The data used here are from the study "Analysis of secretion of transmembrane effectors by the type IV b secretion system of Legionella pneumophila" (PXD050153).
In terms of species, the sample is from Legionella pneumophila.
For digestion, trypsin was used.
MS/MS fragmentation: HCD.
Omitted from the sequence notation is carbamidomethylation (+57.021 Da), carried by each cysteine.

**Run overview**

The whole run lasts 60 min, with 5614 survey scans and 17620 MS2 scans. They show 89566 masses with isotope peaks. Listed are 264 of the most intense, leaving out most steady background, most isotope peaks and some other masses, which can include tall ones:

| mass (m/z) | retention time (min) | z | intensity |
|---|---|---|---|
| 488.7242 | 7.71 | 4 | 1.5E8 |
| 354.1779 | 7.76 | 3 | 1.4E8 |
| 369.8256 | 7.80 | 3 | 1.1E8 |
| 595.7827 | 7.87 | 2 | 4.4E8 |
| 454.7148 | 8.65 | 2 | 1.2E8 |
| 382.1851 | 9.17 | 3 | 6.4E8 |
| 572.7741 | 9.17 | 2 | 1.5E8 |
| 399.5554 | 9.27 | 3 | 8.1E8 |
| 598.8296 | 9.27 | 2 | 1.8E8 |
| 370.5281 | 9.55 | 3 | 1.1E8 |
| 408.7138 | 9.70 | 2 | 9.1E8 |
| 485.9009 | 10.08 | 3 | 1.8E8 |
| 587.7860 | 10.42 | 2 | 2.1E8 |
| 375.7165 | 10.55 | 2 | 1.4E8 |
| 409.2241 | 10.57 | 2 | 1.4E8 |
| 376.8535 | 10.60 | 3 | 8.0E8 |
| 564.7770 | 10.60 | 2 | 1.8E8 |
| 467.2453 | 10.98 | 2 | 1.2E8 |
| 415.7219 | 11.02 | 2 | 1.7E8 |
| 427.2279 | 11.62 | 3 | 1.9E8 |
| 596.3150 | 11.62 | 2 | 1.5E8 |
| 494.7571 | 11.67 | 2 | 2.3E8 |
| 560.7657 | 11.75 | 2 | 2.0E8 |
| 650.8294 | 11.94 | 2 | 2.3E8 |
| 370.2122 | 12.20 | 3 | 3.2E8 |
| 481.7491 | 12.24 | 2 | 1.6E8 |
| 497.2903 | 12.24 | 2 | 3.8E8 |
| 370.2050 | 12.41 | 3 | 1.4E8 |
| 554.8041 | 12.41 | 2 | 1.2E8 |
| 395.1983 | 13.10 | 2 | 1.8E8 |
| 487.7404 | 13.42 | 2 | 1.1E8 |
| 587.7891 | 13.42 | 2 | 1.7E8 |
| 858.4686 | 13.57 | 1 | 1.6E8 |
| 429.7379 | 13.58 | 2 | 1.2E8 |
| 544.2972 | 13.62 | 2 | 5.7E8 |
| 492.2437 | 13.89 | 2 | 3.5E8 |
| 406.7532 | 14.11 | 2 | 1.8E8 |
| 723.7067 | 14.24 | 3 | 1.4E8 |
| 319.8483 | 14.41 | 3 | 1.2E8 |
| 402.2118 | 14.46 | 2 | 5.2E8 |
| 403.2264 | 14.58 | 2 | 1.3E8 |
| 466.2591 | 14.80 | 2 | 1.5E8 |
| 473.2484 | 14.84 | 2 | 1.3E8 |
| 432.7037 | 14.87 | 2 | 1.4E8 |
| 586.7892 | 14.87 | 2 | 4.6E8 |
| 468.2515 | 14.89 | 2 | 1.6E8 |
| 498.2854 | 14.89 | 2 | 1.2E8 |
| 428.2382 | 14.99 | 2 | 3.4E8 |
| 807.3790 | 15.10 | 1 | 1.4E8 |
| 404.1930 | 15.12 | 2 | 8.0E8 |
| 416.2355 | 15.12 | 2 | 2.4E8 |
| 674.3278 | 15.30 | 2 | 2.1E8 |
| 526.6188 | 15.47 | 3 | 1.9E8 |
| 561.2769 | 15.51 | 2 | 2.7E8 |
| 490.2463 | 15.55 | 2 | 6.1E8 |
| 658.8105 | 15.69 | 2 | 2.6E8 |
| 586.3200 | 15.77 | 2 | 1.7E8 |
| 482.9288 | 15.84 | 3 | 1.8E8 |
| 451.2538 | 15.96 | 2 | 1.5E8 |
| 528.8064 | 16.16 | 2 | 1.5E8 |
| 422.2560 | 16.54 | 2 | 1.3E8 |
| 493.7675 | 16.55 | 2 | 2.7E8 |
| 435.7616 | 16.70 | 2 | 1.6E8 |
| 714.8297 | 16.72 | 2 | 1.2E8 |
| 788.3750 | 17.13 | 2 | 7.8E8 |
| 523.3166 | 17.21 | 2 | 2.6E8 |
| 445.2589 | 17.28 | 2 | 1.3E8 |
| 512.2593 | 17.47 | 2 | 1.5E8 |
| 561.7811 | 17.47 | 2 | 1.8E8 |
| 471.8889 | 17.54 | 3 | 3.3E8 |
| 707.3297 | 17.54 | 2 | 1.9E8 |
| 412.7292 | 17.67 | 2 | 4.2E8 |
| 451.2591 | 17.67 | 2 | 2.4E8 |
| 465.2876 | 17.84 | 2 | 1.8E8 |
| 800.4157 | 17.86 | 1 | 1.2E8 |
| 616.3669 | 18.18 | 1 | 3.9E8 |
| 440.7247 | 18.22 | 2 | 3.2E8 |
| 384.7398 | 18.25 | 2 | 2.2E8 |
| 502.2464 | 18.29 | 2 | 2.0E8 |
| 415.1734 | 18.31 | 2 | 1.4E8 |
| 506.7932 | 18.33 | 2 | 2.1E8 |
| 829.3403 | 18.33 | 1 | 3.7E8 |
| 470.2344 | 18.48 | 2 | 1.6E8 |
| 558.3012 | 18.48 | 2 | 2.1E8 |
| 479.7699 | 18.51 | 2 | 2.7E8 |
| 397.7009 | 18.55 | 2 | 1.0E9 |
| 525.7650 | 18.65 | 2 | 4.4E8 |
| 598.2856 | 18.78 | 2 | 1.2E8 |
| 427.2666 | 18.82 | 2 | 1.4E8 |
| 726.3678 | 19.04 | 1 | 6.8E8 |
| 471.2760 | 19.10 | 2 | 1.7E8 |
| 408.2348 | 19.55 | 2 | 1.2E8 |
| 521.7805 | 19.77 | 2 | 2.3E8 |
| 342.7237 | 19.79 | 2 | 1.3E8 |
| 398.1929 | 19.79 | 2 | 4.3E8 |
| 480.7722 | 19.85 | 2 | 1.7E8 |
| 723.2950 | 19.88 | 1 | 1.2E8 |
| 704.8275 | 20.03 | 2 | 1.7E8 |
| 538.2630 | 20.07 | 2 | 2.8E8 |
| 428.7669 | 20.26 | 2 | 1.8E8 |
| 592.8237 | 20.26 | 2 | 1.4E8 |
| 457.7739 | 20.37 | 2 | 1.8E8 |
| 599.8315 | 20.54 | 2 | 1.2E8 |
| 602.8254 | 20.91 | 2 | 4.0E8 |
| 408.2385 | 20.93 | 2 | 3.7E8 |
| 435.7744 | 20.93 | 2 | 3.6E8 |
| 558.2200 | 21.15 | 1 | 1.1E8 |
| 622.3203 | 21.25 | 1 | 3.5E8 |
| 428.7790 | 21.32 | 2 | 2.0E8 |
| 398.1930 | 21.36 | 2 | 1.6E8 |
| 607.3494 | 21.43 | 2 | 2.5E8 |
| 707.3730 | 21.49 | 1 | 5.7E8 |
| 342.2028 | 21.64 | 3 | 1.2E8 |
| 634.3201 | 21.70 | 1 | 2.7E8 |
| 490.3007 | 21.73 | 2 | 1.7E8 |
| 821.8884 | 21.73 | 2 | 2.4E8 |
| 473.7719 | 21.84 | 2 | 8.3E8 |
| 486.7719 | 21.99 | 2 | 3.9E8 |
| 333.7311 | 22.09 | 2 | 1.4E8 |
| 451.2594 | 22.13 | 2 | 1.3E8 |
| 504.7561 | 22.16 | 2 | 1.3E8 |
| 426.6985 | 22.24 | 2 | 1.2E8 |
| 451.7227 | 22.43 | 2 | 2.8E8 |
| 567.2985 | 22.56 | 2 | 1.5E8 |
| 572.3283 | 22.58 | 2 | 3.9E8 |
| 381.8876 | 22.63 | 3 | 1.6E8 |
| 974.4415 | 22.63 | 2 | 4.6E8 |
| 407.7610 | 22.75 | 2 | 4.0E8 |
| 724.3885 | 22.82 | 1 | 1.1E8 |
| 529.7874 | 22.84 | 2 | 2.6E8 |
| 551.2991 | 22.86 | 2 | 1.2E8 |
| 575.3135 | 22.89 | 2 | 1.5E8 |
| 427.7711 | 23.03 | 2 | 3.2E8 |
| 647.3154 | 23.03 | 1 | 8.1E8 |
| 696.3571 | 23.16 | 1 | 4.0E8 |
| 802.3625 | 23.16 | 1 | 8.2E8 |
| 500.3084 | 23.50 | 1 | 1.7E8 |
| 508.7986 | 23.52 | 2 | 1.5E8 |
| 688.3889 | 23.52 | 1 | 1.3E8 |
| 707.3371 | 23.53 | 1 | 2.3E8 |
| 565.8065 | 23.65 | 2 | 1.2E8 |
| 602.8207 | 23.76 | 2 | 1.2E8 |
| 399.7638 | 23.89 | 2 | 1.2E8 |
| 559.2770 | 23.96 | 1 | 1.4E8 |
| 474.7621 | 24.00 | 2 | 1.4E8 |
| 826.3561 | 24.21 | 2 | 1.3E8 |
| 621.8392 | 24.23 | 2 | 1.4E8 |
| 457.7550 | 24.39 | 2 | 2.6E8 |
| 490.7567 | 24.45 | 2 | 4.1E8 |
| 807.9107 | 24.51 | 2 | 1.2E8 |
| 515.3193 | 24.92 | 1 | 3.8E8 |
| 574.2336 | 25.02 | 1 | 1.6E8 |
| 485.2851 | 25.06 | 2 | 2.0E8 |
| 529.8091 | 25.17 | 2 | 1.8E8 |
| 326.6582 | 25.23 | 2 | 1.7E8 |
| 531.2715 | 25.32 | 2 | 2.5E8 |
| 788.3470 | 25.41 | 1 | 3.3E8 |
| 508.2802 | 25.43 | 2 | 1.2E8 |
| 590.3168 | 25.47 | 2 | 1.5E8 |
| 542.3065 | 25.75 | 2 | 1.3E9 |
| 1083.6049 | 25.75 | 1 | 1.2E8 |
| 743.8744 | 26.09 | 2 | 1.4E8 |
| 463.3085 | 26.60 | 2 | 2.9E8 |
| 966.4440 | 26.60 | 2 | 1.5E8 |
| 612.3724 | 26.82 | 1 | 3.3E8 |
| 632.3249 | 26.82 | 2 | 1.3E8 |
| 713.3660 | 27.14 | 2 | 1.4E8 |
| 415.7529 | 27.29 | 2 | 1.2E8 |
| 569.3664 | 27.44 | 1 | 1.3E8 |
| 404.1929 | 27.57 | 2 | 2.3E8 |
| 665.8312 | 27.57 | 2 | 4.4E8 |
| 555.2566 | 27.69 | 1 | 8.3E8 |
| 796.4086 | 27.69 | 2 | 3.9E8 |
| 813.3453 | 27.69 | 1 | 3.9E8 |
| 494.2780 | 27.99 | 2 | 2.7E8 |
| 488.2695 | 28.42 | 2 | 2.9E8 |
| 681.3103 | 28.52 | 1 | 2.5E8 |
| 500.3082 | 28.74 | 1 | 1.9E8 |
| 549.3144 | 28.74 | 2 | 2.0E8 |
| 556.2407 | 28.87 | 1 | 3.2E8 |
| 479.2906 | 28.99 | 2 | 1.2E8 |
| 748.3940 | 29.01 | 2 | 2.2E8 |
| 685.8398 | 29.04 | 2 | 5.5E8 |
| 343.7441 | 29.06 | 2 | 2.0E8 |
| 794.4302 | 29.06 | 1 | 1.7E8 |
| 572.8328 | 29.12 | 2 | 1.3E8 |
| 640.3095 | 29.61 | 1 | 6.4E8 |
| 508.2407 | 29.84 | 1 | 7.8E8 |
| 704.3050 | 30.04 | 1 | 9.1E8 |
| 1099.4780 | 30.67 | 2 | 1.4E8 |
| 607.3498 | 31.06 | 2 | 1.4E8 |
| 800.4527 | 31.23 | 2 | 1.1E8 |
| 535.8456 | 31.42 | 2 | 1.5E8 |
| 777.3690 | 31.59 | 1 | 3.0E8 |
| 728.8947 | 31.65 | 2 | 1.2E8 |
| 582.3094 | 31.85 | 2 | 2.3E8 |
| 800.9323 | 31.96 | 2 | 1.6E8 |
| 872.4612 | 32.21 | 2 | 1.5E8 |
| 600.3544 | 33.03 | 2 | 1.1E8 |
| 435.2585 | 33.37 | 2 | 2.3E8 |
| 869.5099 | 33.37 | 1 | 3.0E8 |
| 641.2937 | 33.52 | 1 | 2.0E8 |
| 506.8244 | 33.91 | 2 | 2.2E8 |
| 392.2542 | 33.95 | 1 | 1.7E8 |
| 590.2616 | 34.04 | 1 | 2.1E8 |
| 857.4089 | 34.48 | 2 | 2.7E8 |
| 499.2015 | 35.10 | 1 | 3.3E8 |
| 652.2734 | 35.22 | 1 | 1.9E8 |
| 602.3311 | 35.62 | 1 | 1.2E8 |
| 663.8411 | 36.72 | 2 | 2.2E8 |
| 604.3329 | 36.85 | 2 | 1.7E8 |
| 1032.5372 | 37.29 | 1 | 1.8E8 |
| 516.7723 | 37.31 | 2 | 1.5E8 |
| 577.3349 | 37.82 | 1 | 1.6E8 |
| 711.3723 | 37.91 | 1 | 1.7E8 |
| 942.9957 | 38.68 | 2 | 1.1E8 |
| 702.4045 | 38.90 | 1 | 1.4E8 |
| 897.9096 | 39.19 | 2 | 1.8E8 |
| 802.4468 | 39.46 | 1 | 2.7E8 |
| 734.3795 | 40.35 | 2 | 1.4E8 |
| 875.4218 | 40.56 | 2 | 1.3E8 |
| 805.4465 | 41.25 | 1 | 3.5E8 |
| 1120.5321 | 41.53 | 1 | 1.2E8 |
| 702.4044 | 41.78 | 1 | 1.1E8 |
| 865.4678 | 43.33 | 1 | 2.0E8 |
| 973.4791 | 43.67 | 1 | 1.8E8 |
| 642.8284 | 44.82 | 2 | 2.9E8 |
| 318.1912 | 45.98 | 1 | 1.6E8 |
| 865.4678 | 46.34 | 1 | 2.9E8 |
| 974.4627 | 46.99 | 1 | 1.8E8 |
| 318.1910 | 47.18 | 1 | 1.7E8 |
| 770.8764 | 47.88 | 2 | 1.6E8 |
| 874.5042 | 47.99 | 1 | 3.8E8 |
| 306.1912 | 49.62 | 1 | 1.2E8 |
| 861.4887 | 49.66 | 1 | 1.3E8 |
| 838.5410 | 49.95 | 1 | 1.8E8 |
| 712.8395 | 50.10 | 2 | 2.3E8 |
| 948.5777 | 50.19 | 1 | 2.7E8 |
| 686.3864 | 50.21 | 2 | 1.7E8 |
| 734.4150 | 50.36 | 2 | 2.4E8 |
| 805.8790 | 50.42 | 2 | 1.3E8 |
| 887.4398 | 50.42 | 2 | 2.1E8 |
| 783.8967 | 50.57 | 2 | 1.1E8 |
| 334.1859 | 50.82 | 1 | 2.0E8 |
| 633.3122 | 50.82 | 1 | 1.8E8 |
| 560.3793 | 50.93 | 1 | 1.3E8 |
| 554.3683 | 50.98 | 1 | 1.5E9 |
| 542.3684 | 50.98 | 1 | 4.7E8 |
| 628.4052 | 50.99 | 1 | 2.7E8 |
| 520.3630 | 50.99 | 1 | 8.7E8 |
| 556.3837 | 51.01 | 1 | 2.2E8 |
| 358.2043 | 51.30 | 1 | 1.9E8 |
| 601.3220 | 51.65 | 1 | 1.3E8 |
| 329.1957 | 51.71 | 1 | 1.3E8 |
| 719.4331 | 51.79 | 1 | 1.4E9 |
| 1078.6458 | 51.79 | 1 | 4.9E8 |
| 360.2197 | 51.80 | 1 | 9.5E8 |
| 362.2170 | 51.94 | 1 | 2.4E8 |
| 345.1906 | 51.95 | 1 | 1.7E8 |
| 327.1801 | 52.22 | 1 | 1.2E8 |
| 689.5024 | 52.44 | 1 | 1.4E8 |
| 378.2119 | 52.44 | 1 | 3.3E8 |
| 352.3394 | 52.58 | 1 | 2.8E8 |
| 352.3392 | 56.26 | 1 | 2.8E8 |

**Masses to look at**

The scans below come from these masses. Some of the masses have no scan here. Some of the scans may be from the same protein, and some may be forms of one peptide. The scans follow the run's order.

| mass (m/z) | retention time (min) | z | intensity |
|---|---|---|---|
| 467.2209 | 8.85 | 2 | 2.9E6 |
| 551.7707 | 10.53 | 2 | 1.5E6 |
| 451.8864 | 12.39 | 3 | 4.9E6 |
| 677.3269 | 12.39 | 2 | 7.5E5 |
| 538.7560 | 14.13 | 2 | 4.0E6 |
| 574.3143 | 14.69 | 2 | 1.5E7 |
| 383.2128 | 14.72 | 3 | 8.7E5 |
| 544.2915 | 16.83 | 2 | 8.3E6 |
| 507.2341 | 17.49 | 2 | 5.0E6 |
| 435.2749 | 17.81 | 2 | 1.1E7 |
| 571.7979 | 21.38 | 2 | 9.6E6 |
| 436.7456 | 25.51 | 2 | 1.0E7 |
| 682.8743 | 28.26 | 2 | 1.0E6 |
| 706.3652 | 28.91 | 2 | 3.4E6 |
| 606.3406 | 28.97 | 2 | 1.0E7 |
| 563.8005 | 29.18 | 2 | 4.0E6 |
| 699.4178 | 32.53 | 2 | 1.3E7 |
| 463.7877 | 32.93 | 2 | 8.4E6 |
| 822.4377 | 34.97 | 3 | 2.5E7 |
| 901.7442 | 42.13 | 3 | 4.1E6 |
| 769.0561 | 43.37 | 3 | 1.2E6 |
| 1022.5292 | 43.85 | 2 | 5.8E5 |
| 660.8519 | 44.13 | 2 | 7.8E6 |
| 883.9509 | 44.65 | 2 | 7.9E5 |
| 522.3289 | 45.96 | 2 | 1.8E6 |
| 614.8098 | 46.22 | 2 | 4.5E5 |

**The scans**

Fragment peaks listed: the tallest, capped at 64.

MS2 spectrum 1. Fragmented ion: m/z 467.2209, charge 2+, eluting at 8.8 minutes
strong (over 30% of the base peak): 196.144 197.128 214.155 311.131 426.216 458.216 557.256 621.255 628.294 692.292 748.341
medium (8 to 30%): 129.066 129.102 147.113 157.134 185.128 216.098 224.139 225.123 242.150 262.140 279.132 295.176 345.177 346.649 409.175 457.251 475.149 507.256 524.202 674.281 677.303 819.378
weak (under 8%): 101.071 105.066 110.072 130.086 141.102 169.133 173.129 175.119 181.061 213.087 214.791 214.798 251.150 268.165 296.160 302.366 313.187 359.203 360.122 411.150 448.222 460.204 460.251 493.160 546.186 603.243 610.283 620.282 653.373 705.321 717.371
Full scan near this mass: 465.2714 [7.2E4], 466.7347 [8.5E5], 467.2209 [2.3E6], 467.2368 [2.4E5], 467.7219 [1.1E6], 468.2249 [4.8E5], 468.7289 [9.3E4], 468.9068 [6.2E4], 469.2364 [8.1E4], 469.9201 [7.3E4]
What each peak is:
101.071  a1+
129.102  y1-H2O+
130.086  y1-NH3+
147.113  y1+
157.134  int IA-CO
185.128  int IA
213.087  int PD
214.155  a2+
224.139  b2-H2O+
225.123  b2-NH3+
242.150  b2+
262.140  y2+
279.132  y5-CH4SO++
295.176  b3-H2O+
296.160  b3-NH3+
311.131  y5++
313.187  b3+
345.177  y3-CH4SO+
346.649  y6++
360.122  int PDM[Oxidation]
409.175  y3+
458.216  p-H2O++
460.204  y4-CH4SO+
475.149  int PDM[Oxidation]D
507.256  b5-H2O+
524.202  y4+
557.256  y5-CH4SO+
603.243  y5-H2O+
621.255  y5+
628.294  y6-CH4SO+
674.281  y6-H2O+
692.292  y6+
Best candidate: QIAPDM[Oxidation]DK 0.99

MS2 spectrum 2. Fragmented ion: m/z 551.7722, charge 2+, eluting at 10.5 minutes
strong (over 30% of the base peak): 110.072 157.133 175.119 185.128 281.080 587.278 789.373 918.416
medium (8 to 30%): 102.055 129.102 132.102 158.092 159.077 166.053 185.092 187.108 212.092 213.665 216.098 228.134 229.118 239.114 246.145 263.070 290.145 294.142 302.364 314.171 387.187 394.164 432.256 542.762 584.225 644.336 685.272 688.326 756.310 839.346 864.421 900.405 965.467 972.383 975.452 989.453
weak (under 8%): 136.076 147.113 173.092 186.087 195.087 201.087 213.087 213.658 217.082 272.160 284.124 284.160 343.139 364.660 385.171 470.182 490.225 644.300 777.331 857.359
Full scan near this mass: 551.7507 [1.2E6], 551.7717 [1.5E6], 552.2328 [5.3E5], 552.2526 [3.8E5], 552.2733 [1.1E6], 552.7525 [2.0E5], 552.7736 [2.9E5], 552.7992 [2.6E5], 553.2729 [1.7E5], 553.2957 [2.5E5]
What each peak is:
102.055  imm. E
157.133  a2+
158.092  y1-NH3+
173.092  int AE-CO
175.119  y1+
185.128  b2+
201.087  int AE
290.145  y2+
294.142  y5++
314.171  b3+
490.225  y4+
542.762  p-H2O++
587.278  y5+
688.326  y6+
789.373  y7+
900.405  y8-H2O+
918.416  y8+
989.453  y9+
Best candidate: LAETTPAQ[Deamidated]DR 0.98

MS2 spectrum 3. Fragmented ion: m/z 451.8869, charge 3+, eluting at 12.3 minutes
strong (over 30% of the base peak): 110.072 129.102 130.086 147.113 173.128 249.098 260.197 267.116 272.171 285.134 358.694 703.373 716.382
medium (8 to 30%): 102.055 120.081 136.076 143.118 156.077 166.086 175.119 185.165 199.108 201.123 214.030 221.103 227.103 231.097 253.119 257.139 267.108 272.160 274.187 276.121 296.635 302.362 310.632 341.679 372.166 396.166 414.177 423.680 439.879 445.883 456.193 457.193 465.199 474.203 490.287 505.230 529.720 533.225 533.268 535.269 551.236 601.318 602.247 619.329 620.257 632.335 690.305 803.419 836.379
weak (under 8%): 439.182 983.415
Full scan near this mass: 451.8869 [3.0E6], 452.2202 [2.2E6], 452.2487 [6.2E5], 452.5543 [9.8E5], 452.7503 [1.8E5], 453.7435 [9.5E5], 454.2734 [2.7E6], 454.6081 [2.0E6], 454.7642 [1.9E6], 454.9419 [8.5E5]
What each peak is:
102.055  a1+
110.072  imm. H
120.081  imm. F
129.102  y1-H2O+
130.086  y1-NH3+
147.113  y1+
199.108  int PE-CO
227.103  int PE
231.097  int ET
249.098  b2-H2O+
257.139  int HF-CO
260.197  y2+
267.108  b2+
267.116  b4-H2O++
276.121  b4++
285.134  int HF
310.632  b5-H2O++
358.694  y6++
372.166  int FHS
396.166  b3-H2O+
414.177  b3+
423.680  b7-H2O++
445.883  p-H2O+++
457.193  int PETE
474.203  b8-H2O++
490.287  y4+
533.225  b4-H2O+
535.269  y9-H2O++
551.236  b4+
601.318  y5-H2O+
619.329  y5+
620.257  b5-H2O+
716.382  y6+
803.419  y7+
Best candidate: EHFHSPETEIK 0.99

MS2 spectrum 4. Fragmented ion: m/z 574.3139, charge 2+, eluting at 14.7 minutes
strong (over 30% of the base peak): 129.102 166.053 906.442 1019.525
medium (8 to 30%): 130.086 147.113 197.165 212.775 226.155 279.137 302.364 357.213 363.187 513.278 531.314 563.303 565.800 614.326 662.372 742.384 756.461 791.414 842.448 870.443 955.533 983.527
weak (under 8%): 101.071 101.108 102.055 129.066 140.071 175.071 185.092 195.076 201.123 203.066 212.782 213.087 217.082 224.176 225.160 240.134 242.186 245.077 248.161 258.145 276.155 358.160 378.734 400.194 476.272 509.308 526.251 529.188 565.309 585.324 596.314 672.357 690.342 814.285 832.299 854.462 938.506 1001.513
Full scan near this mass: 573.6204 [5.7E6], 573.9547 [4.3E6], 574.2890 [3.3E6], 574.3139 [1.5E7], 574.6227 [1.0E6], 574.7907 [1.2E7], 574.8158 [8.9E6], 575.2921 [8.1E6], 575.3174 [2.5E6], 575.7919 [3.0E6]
What each peak is:
101.108  a1+
102.055  imm. E
129.102  y1-H2O+
130.086  y1-NH3+
147.113  y1+
224.176  b2-H2O+
225.160  b2-NH3+
242.186  b2+
258.145  y2-H2O+
276.155  y2+
357.213  b3+
358.160  int LDE
363.187  y3+
476.272  y4+
563.303  y5+
565.309  p-H2O++
565.800  p-NH3++
585.324  b5+
662.372  y6+
672.357  b6+
791.414  y7+
854.462  b8-H2O+
906.442  y8+
1001.513  b9+
1019.525  y9+
Best candidate: KLDEVSISEK 0.99

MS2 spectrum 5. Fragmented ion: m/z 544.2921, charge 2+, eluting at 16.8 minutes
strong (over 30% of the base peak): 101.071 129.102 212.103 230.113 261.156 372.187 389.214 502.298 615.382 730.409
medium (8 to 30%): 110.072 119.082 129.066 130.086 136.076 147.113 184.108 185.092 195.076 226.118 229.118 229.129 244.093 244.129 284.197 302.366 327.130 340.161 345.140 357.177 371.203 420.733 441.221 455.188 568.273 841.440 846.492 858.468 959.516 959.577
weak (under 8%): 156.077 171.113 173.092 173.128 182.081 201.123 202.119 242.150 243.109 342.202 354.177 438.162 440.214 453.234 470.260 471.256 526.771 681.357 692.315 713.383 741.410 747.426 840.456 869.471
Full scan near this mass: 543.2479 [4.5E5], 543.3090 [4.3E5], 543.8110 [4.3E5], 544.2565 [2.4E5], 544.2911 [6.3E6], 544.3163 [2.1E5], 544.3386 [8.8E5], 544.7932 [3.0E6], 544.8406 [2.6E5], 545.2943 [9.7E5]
What each peak is:
101.071  a2+
129.066  b2+
129.102  y1-H2O+
130.086  y1-NH3+
147.113  y1+
173.092  int AT
201.123  int DL-CO
202.119  a3+
212.103  b3-H2O+
229.118  int DL
230.113  b3+
242.150  int LQ
243.109  int QN
244.093  int QD
244.129  y2-NH3+
261.156  y2+
327.130  int TQD-H2O
340.161  b4-H2O+
342.202  int DLL
345.140  int TQD
357.177  int QDL
371.203  y3-H2O+
372.187  y3-NH3+
389.214  y3+
420.733  y7-H2O++
455.188  b5-H2O+
470.260  int QDLL
471.256  y8-H2O++
502.298  y4+
568.273  b6-H2O+
615.382  y5+
681.357  b7-H2O+
713.383  y6-NH3+
730.409  y6+
840.456  y7-H2O+
841.440  y7-NH3+
858.468  y7+
959.516  y8+
Best candidate: GATQDLLQNK 0.99

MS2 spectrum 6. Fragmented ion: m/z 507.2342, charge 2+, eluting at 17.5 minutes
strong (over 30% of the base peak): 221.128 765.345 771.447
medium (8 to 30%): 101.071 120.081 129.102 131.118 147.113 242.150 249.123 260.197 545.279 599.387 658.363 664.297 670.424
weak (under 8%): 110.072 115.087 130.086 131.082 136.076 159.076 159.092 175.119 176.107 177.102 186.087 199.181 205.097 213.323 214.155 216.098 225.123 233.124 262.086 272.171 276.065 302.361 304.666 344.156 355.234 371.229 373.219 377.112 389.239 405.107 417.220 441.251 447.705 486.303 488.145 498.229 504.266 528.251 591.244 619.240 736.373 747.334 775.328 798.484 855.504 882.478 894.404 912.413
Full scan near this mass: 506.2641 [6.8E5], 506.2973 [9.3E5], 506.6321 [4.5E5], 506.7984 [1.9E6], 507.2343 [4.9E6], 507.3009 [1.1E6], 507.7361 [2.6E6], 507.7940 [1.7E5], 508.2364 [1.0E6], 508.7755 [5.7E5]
What each peak is:
120.081  imm. F
129.102  y1-H2O+
130.086  y1-NH3+
147.113  y1+
221.128  a2+
249.123  b2+
260.197  y2+
262.086  int TC
276.065  int CD
371.229  y3-H2O+
377.112  int TCD
389.239  y3+
405.107  int CDE
447.705  y7-H2O++
498.229  p-H2O++
504.266  y4+
664.297  y5+
747.334  y6-H2O+
765.345  y6+
894.404  y7-H2O+
912.413  y7+
Best candidate: TFTCDELK 0.99

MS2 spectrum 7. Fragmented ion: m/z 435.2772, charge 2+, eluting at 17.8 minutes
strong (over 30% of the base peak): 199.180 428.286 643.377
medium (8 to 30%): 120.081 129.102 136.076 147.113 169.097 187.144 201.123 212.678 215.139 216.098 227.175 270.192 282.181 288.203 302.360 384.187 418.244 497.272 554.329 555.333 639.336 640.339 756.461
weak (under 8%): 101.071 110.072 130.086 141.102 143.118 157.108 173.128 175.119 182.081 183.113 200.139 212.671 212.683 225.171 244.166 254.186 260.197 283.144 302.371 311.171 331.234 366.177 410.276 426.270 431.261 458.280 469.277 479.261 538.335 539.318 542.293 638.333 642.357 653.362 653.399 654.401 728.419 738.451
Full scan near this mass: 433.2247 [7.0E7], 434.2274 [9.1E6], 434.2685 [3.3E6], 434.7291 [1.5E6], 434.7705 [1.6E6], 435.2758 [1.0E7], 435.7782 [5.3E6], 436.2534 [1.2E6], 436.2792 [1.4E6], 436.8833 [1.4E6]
What each peak is:
101.071  imm. Q
129.102  y1-H2O+
130.086  y1-NH3+
141.102  int PA-CO
147.113  y1+
169.097  int PA
173.128  int LS-CO
183.113  int LS-H2O
199.180  a2+
201.123  int LS
216.098  int SQ
227.175  b2+
260.197  y2+
282.181  int PAI
331.234  y3+
384.187  int SQPA
410.276  y4-H2O+
426.270  p-H2O++
428.286  y4+
539.318  b5+
643.377  y6+
738.451  y7-H2O+
756.461  y7+
Best candidate: LLSQPAIK 0.99

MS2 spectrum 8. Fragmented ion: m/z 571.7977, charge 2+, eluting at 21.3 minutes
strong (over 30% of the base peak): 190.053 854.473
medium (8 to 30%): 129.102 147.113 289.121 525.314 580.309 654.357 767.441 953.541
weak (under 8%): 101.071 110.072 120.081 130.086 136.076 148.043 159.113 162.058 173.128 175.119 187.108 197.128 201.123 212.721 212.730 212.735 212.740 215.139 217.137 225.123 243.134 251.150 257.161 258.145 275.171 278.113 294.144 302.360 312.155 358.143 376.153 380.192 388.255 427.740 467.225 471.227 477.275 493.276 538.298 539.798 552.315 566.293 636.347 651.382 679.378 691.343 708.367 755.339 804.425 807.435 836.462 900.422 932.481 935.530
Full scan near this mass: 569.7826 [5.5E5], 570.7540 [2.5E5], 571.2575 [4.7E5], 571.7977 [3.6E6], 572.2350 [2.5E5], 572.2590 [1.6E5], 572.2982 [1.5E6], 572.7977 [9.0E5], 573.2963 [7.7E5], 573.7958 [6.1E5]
What each peak is:
101.071  imm. Q
110.072  imm. H
129.102  y1-H2O+
130.086  y1-NH3+
147.113  y1+
159.113  int VS-CO
162.058  a1+
173.128  int SL-CO
187.108  int VS
190.053  b1+
201.123  int SL
215.139  int LE-CO
225.123  b2-CH4SO+
243.134  int LE
251.150  int HI
257.161  y2-H2O+
258.145  y2-NH3+
275.171  y2+
289.121  b2+
312.155  b3-CH4SO+
358.143  b3-H2O+
376.153  b3+
380.192  int LEH
388.255  y3+
427.740  y7++
467.225  int SLEH
471.227  b4-H2O+
477.275  y8++
493.276  int LEHI
525.314  y4+
539.798  p-CH4SO++
636.347  y5-H2O+
654.357  y5+
691.343  b6-CH4SO+
755.339  b6+
767.441  y6+
804.425  b7-CH4SO+
836.462  y7-H2O+
854.473  y7+
932.481  b8-CH4SO+
935.530  y8-H2O+
953.541  y8+
Best candidate: [Acetyl]-M[Oxidation]VSLEHIQK 0.99

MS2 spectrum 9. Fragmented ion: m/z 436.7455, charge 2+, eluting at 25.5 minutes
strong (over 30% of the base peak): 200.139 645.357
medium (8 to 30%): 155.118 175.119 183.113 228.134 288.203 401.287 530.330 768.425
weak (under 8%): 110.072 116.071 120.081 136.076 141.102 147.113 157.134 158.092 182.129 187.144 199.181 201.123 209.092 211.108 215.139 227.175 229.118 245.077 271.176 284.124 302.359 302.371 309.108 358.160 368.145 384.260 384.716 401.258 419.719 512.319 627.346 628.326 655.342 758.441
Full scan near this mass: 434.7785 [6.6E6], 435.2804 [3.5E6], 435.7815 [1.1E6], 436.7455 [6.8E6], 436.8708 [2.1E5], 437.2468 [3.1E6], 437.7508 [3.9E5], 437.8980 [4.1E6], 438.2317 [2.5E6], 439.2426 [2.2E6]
What each peak is:
158.092  y1-NH3+
175.119  y1+
199.181  int II-CO
200.139  a2+
201.123  int ID-CO
211.108  b2-NH3+
227.175  int II
228.134  b2+
229.118  int ID
245.077  int DE
271.176  y2-NH3+
288.203  y2+
358.160  int IDE
384.260  y3-NH3+
401.287  y3+
512.319  y4-H2O+
530.330  y4+
627.346  y5-H2O+
628.326  y5-NH3+
645.357  y5+
758.441  y6+
Best candidate: NIDEIIR 0.50; NIDEILR 0.50

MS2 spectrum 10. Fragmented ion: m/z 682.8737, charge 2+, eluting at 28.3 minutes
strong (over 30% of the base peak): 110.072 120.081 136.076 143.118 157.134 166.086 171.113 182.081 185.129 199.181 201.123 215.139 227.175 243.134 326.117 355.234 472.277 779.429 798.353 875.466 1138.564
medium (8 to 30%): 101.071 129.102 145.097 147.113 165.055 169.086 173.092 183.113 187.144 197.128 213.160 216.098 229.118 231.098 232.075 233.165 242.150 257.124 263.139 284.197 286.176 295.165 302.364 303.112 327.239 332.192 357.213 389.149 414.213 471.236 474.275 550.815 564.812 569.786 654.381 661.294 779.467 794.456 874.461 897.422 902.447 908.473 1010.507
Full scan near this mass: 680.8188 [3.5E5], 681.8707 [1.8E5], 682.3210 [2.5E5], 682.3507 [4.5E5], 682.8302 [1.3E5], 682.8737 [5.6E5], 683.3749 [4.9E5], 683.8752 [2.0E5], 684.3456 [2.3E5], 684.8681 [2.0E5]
What each peak is:
110.072  imm. H
120.081  imm. F
166.086  y1+
199.181  a2+
227.175  b2+
242.150  int IGA
284.197  b3+
327.239  a4+
355.234  b4+
564.812  b11++
569.786  y11++
661.294  y6+
798.353  y7+
897.422  y8+
1010.507  y9+
1138.564  y11+
Best candidate: IIGAIVHETGHAF 0.90

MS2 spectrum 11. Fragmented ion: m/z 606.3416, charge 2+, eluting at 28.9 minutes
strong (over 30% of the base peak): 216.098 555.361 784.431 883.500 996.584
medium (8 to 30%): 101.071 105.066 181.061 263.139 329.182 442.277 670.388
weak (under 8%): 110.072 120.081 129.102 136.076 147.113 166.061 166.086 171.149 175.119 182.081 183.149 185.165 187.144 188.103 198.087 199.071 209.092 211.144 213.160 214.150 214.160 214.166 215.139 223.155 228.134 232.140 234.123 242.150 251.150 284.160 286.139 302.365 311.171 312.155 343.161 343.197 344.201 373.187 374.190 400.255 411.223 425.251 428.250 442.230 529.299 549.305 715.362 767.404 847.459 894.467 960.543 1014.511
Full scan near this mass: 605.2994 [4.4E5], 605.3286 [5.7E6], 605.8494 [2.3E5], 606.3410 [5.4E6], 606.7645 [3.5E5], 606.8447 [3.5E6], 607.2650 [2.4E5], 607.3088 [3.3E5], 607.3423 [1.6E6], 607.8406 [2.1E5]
What each peak is:
101.071  imm. Q
175.119  y1+
183.149  int LP-CO
185.165  int IV-CO
188.103  a2+
198.087  b2-H2O+
199.071  b2-NH3+
211.144  int LP
213.160  int IV
216.098  b2+
232.140  y2+
242.150  int QI
311.171  b3-H2O+
312.155  b3-NH3+
329.182  b3+
343.161  int NDL
400.255  a4+
411.223  b4-NH3+
425.251  y4-NH3+
428.250  b4+
442.230  int IVND
442.277  y4+
555.361  y5+
670.388  y6+
767.404  y7-NH3+
784.431  y7+
883.500  y8+
996.584  y9+
Best candidate: SQIVNDLPIGR 0.99

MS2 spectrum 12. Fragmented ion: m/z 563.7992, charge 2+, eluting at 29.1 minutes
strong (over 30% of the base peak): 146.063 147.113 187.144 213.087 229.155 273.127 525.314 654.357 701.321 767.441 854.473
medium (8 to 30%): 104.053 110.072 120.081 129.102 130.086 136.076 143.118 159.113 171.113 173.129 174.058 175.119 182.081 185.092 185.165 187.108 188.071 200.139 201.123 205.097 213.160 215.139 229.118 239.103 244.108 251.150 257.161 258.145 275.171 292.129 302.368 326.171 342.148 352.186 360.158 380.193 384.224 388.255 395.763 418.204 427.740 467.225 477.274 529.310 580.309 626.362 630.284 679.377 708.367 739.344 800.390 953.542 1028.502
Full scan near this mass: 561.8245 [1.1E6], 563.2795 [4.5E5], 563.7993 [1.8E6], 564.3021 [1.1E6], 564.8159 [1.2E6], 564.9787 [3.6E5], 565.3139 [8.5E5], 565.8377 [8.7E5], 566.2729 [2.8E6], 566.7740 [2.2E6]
Relative to scan 8, this peptide measures about 16.00 Da lighter. Recurring here: scan 8's y3+, y4+, y5+, y6+, y7+, y7++, y8+ and y8++. Moved by the same mass: that scan's b1+ to 174.058, b2+ to 273.127, b3+ to 360.158, b6+ to 739.344.
What each peak is:
104.053  imm. M
110.072  imm. H
129.102  y1-H2O+
130.086  y1-NH3+
146.063  a1+
147.113  y1+
159.113  int VS-CO
173.129  int SL-CO
174.058  b1+
187.108  int VS
201.123  int SL
251.150  int HI
257.161  y2-H2O+
258.145  y2-NH3+
273.127  b2+
275.171  y2+
342.148  b3-H2O+
360.158  b3+
380.193  int LEH
384.224  y6++
388.255  y3+
427.740  y7++
467.225  int SLEH
477.274  y8++
525.314  y4+
654.357  y5+
739.344  b6+
767.441  y6+
854.473  y7+
953.542  y8+
Best candidate: [Acetyl]-MVSLEHIQK 0.99

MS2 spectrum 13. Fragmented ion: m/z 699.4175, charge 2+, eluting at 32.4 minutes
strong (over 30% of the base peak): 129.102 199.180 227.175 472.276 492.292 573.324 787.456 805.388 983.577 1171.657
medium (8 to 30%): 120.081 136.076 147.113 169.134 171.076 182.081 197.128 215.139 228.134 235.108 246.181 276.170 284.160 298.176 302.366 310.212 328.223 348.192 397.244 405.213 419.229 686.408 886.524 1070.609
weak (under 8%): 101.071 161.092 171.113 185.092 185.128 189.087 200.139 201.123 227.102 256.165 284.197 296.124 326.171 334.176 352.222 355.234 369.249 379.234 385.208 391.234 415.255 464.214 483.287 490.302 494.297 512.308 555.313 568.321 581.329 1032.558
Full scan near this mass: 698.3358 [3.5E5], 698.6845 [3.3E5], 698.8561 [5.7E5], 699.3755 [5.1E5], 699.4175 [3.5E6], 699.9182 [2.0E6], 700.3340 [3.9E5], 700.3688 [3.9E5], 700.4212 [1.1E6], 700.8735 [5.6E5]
What each peak is:
129.102  y1-H2O+
147.113  y1+
161.092  int TS-CO
169.134  int PV-CO
171.076  int TS-H2O
185.092  int SP
189.087  int TS
197.128  int PV
199.180  a2+
201.123  int VT
215.139  int LT
227.102  int PE
227.175  b2+
246.181  y2+
284.160  int SPV
298.176  int PVT
310.212  b3-H2O+
326.171  int PEV
328.223  b3+
385.208  int TSPV
397.244  b4-H2O+
415.255  b4+
472.276  y4+
483.287  y9-H2O++
492.292  y9++
494.297  b5-H2O+
512.308  b5+
555.313  y5-H2O+
573.324  y5+
686.408  y6+
787.456  y7+
886.524  y8+
983.577  y9+
1070.609  y10+
1171.657  y11+
Best candidate: LLTSPVTITPEVK 0.99

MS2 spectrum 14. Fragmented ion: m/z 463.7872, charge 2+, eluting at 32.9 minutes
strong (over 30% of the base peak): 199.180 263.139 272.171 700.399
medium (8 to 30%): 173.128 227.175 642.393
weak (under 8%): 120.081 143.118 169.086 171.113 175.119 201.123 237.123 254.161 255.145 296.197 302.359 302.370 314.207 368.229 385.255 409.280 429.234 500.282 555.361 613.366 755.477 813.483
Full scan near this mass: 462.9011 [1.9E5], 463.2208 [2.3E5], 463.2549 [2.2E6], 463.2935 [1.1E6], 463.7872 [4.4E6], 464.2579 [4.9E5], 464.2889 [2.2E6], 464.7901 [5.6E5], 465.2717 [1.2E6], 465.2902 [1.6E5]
What each peak is:
173.128  int IS-CO
175.119  y1+
199.180  a2+
201.123  int IS
227.175  b2+
254.161  y2-H2O+
255.145  y2-NH3+
272.171  y2+
296.197  b3-H2O+
314.207  b3+
409.280  b4-H2O+
429.234  int SLLD
500.282  y4+
613.366  y5+
700.399  y6+
813.483  y7+
Best candidate: IISLLDPR 0.99

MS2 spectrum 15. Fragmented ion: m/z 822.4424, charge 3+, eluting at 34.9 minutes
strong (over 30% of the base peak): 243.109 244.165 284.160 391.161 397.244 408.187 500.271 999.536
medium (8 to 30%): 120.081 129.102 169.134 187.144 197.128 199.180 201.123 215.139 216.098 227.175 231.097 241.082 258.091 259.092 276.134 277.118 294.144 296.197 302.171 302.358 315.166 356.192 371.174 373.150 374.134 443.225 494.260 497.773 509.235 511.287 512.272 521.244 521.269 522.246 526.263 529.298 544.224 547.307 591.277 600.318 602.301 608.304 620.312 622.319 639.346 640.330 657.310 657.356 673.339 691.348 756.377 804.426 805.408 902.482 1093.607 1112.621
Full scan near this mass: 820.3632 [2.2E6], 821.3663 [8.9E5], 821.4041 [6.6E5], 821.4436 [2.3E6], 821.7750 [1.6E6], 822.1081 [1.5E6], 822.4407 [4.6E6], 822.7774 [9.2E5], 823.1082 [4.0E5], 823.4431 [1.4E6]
What each peak is:
129.102  y1-H2O+
231.097  a2+
241.082  b2-H2O+
244.165  y2+
259.092  b2+
296.197  int PVV
371.174  int PCL
397.244  int TPVV
500.271  y9++
544.224  int PSTEE
600.318  int PCLTK
657.310  int PSTEEI
902.482  y8+
999.536  y9+
1112.621  y10+
Best candidate: EEPCLTKPTPVVLPSTEEIVPK via the M+2 peak 0.60

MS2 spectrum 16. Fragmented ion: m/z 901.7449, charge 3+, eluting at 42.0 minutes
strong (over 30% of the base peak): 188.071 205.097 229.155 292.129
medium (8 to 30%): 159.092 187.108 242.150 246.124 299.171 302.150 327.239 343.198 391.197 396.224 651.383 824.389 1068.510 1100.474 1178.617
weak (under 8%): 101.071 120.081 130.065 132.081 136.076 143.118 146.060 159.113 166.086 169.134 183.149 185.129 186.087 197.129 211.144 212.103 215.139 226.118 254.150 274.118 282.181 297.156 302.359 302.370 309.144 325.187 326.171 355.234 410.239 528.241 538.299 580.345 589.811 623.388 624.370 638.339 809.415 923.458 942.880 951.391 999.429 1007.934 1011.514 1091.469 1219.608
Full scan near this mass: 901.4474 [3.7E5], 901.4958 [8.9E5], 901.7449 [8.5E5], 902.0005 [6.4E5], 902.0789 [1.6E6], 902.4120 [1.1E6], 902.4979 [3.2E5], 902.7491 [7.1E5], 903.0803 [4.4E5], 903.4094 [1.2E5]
What each peak is: no ion series assigned
Best candidate: no reliable match

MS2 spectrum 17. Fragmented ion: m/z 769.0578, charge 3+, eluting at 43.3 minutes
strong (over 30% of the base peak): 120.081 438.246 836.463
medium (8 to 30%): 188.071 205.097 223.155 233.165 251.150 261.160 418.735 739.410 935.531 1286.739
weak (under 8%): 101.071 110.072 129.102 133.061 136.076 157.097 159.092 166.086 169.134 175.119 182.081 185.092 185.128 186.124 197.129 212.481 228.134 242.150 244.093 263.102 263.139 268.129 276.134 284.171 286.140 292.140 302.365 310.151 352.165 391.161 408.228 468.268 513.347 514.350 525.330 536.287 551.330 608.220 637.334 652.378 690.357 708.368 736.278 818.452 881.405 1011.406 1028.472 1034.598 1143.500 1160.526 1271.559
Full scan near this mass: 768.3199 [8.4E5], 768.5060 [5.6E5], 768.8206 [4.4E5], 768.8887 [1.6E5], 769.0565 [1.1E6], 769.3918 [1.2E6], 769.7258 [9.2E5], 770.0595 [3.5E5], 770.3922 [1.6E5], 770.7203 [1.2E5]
What each peak is:
101.071  imm. Q
110.072  imm. H
120.081  imm. F
129.102  y1-H2O+
157.097  int PS-CO
169.134  int VP-CO
185.092  int PS
197.129  int VP
228.134  int QV
233.165  a2+
244.093  int DQ
261.160  b2+
263.102  int FD
268.129  int PST-H2O
276.134  int FQ
284.171  y2+
286.140  int PST
292.140  int PGH
391.161  int FDQ
408.228  b3+
418.735  y8++
438.246  y4+
468.268  y9++
536.287  b4+
551.330  y5+
637.334  b5+
652.378  y6+
739.410  y7+
818.452  y8-H2O+
836.463  y8+
881.405  b7+
935.531  y9+
1028.472  b8+
1034.598  y10+
1143.500  b9+
1271.559  b10+
Best candidate: LFFQTDEFDQVVPSTLPGHK 0.99

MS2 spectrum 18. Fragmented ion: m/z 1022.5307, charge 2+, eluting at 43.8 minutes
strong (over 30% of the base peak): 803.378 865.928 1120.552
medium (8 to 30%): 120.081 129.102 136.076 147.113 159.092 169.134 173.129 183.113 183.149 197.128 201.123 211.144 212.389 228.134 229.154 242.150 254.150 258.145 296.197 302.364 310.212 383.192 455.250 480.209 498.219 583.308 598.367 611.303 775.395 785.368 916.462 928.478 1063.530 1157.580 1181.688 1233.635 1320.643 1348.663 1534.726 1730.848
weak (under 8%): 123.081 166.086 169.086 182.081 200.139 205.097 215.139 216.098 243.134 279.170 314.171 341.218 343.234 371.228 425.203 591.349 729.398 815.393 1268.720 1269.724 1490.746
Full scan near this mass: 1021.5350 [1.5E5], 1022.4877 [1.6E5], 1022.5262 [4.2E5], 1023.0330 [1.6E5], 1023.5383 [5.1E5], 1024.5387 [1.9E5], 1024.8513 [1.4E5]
What each peak is:
120.081  imm. F
129.102  y1-H2O+
147.113  y1+
169.134  int PV-CO
173.129  a2+
183.113  b2-H2O+
183.149  int IP-CO
197.128  int PV
201.123  b2+
205.097  int GF
211.144  int IP
215.139  int TI
254.150  int PVG
258.145  y2-H2O+
296.197  b3-H2O+
310.212  int IPV
383.192  int PVGE
498.219  int PVGED
611.303  int PVGEDI
785.368  y7-H2O+
803.378  y7+
865.928  y16++
916.462  y8+
1063.530  y9+
1120.552  y10+
1233.635  y11+
1348.663  y12+
1534.726  y14+
1730.848  y16+
Best candidate: VTIPVGEDIGFLPGTEE[Methyl]EK 0.40; VTIPVGEDIGFLPGTE[Methyl]EEK 0.40

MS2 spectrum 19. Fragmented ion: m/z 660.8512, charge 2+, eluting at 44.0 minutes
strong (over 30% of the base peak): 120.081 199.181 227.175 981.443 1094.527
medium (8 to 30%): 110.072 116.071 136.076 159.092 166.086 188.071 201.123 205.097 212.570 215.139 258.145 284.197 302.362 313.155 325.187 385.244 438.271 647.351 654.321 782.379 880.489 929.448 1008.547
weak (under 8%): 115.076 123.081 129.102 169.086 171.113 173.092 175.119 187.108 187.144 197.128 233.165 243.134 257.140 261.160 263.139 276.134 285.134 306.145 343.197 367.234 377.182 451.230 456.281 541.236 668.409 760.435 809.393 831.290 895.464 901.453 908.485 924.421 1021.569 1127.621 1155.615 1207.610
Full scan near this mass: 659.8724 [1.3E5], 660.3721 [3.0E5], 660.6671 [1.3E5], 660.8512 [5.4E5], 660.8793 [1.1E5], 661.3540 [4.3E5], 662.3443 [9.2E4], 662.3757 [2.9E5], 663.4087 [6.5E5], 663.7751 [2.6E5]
What each peak is:
120.081  imm. F
166.086  y1+
171.113  int LG
199.181  a2+
227.175  b2+
276.134  int QF
284.197  int LLG
313.155  y2+
668.409  b6+
809.393  y6+
880.489  b8+
924.421  y7+
981.443  y8+
1008.547  b9+
1094.527  y9+
1127.621  a10+
1155.615  b10+
1207.610  y10+
Best candidate: LLLGDRPDQFF 0.99

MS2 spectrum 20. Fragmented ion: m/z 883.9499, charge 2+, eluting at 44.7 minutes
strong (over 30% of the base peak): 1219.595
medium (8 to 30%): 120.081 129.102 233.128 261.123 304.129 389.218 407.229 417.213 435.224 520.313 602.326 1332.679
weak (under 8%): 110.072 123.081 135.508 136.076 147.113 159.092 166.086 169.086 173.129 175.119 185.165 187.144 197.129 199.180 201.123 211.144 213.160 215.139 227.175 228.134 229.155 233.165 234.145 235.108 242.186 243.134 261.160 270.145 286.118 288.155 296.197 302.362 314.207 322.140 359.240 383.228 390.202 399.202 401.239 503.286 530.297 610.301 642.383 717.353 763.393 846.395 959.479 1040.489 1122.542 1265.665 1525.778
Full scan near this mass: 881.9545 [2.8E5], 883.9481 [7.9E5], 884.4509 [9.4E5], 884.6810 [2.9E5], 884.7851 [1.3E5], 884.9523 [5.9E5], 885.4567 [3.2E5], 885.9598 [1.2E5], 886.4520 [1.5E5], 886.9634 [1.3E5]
What each peak is:
120.081  imm. F
136.076  imm. Y
173.129  int SI-CO
175.119  y1+
199.180  int II-CO
201.123  int SI
211.144  int IP
215.139  int IE-CO
227.175  int II
233.128  int PY-CO
235.108  b2+
243.134  int IE
261.123  int PY
270.145  int SSI-H2O
288.155  int SSI
296.197  int SII-H2O
304.129  b3-H2O+
314.207  int SII
322.140  b3+
359.240  y3+
401.239  int SSII
407.229  a4+
417.213  b4-H2O+
435.224  b4+
530.297  b5-H2O+
602.326  y5+
610.301  y10++
717.353  y6+
846.395  y7+
959.479  y8+
1122.542  y9+
1219.595  y10+
1332.679  y11+
Best candidate: FSSIIPYIEDQDLAR 0.99

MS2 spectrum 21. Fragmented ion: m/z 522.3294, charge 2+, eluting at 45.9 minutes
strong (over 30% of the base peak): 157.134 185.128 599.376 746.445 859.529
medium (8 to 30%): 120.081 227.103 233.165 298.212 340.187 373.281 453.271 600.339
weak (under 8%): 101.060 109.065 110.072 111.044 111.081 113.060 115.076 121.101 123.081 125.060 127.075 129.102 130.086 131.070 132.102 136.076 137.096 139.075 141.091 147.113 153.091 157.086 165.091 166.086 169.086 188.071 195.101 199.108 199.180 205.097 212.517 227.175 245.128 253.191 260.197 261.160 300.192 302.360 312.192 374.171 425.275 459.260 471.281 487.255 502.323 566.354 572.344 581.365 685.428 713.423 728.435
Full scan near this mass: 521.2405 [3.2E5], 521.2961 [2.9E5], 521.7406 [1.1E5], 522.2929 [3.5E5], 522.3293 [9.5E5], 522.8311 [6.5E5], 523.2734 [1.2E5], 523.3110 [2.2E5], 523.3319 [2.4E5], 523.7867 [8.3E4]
What each peak is:
120.081  imm. F
129.102  y1-H2O+
130.086  y1-NH3+
147.113  y1+
157.134  a2+
185.128  b2+
199.108  int PE-CO
199.180  int IL-CO
227.103  int PE
227.175  int IL
233.165  int LF-CO
245.128  int FP
260.197  y2+
261.160  int LF
298.212  b3+
300.192  y5++
340.187  int PEL
373.281  y3+
374.171  int FPE
453.271  int PELL
487.255  int LFPE
502.323  y4+
581.365  y5-H2O+
599.376  y5+
728.435  y6-H2O+
746.445  y6+
859.529  y7+
Best candidate: AILFPELLK 0.99

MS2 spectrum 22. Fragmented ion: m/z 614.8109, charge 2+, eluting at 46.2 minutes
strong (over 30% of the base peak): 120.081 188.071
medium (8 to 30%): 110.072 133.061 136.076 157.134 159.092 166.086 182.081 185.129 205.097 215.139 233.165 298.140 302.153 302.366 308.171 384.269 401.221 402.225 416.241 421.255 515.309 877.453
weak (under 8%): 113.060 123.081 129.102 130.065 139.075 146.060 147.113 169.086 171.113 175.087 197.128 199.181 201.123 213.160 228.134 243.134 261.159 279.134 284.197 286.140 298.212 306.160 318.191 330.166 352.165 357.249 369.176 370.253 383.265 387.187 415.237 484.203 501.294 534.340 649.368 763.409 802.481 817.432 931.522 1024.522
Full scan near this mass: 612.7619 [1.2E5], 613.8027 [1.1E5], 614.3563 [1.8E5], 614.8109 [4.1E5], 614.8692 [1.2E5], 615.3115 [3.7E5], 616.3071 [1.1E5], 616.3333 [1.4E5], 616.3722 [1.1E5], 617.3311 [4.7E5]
What each peak is:
110.072  imm. H
120.081  imm. F
159.092  imm. W
171.113  b2+
205.097  y1+
308.171  b3+
352.165  y2+
421.255  b4+
534.340  b5+
649.368  b6+
763.409  b7+
877.453  b8+
1024.522  b9+
Best candidate: GLHILDNNFW 0.99

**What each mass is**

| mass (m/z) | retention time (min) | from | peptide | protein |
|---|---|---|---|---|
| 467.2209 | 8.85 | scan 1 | QIAPDM[Oxidation]DK | ravK |
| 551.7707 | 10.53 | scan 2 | LAETTPAQ[Deamidated]DR | Uncharacterized protein (A0AAN5PJ70) |
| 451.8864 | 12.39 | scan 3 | EHFHSPETEIK | ravK |
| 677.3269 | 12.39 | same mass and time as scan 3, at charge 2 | EHFHSPETEIK | ravK |
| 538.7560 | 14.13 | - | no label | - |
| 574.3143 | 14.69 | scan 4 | KLDEVSISEK | ravK |
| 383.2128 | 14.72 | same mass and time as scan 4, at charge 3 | KLDEVSISEK | ravK |
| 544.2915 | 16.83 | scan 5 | GATQDLLQNK | PhoH family protein (A0A130YAS7) |
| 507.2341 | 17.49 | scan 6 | TFTCDELK | Uncharacterized protein (A0AAN5PJ70) |
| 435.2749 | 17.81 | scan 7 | LLSQPAIK | ravK |
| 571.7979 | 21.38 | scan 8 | [Acetyl]-M[Oxidation]VSLEHIQK | ravK |
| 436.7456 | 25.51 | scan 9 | NIDEIIR (I or L uncertain) | Thioredoxin peroxidase (A0A0C9MZ95) |
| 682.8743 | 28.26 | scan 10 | IIGAIVHETGHAF | ravK |
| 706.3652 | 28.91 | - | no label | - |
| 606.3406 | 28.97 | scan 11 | SQIVNDLPIGR | Thioredoxin peroxidase (A0A0C9MZ95) |
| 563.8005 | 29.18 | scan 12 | [Acetyl]-MVSLEHIQK | ravK |
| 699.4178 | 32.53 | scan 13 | LLTSPVTITPEVK | ravK |
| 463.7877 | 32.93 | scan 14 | IISLLDPR | Uncharacterized protein (A0AAN5PJ70) |
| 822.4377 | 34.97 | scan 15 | EEPCLTKPTPVVLPSTEEIVPK via the M+2 peak (uncertain) | Uncharacterized protein (A0AAN5PJ70), if the peptide is right |
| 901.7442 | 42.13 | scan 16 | no label | - |
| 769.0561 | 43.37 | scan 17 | LFFQTDEFDQVVPSTLPGHK | PhoH family protein (A0A130YAS7) |
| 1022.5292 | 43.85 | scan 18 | VTIPVGEDIGFLPGTEE[Methyl]EK (site uncertain) | PhoH family protein (A0A130YAS7) |
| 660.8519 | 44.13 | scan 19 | LLLGDRPDQFF | Uncharacterized protein (A0AAN5PJ70) |
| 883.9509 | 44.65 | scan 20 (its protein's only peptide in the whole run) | FSSIIPYIEDQDLAR | tRNA-(Ms[2]io[6]A)-hydroxylase (A0AAN5PHE6) (rests on one peptide) |
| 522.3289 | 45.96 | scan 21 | AILFPELLK | Uncharacterized protein (A0AAN5PJ70) |
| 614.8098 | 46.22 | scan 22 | GLHILDNNFW | PhoH family protein (A0A130YAS7) |

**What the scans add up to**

- Scans 1, 3, 4, 7, 8, 10, 12 and 13: 7 peptides of Dot/Icm T4SS effector RavK (ravK, A0AAN5Q718). These scans cover residues 1-9, 81-101, 174-183, 204-224 and 233-243 of its 246 residues.
- Scans 2, 6, 14, 19 and 21: 5 peptides of Uncharacterized protein (JBJ86_13620, A0AAN5PJ70). These scans cover residues 2-9, 89-96, 136-145, 178-188 and 286-294 of its 419 residues. Scan 15 may belong here too.
- Scans 5, 17, 18 and 22: 4 peptides of PhoH family protein (JBJ86_04090, A0A130YAS7). These scans cover residues 97-116, 176-185, 314-332 and 359-368 of its 468 residues.
- Scans 9 and 11: 2 peptides of Thioredoxin peroxidase (C3928_00165, A0A0C9MZ95). These scans cover residues 140-157 of its 201 residues.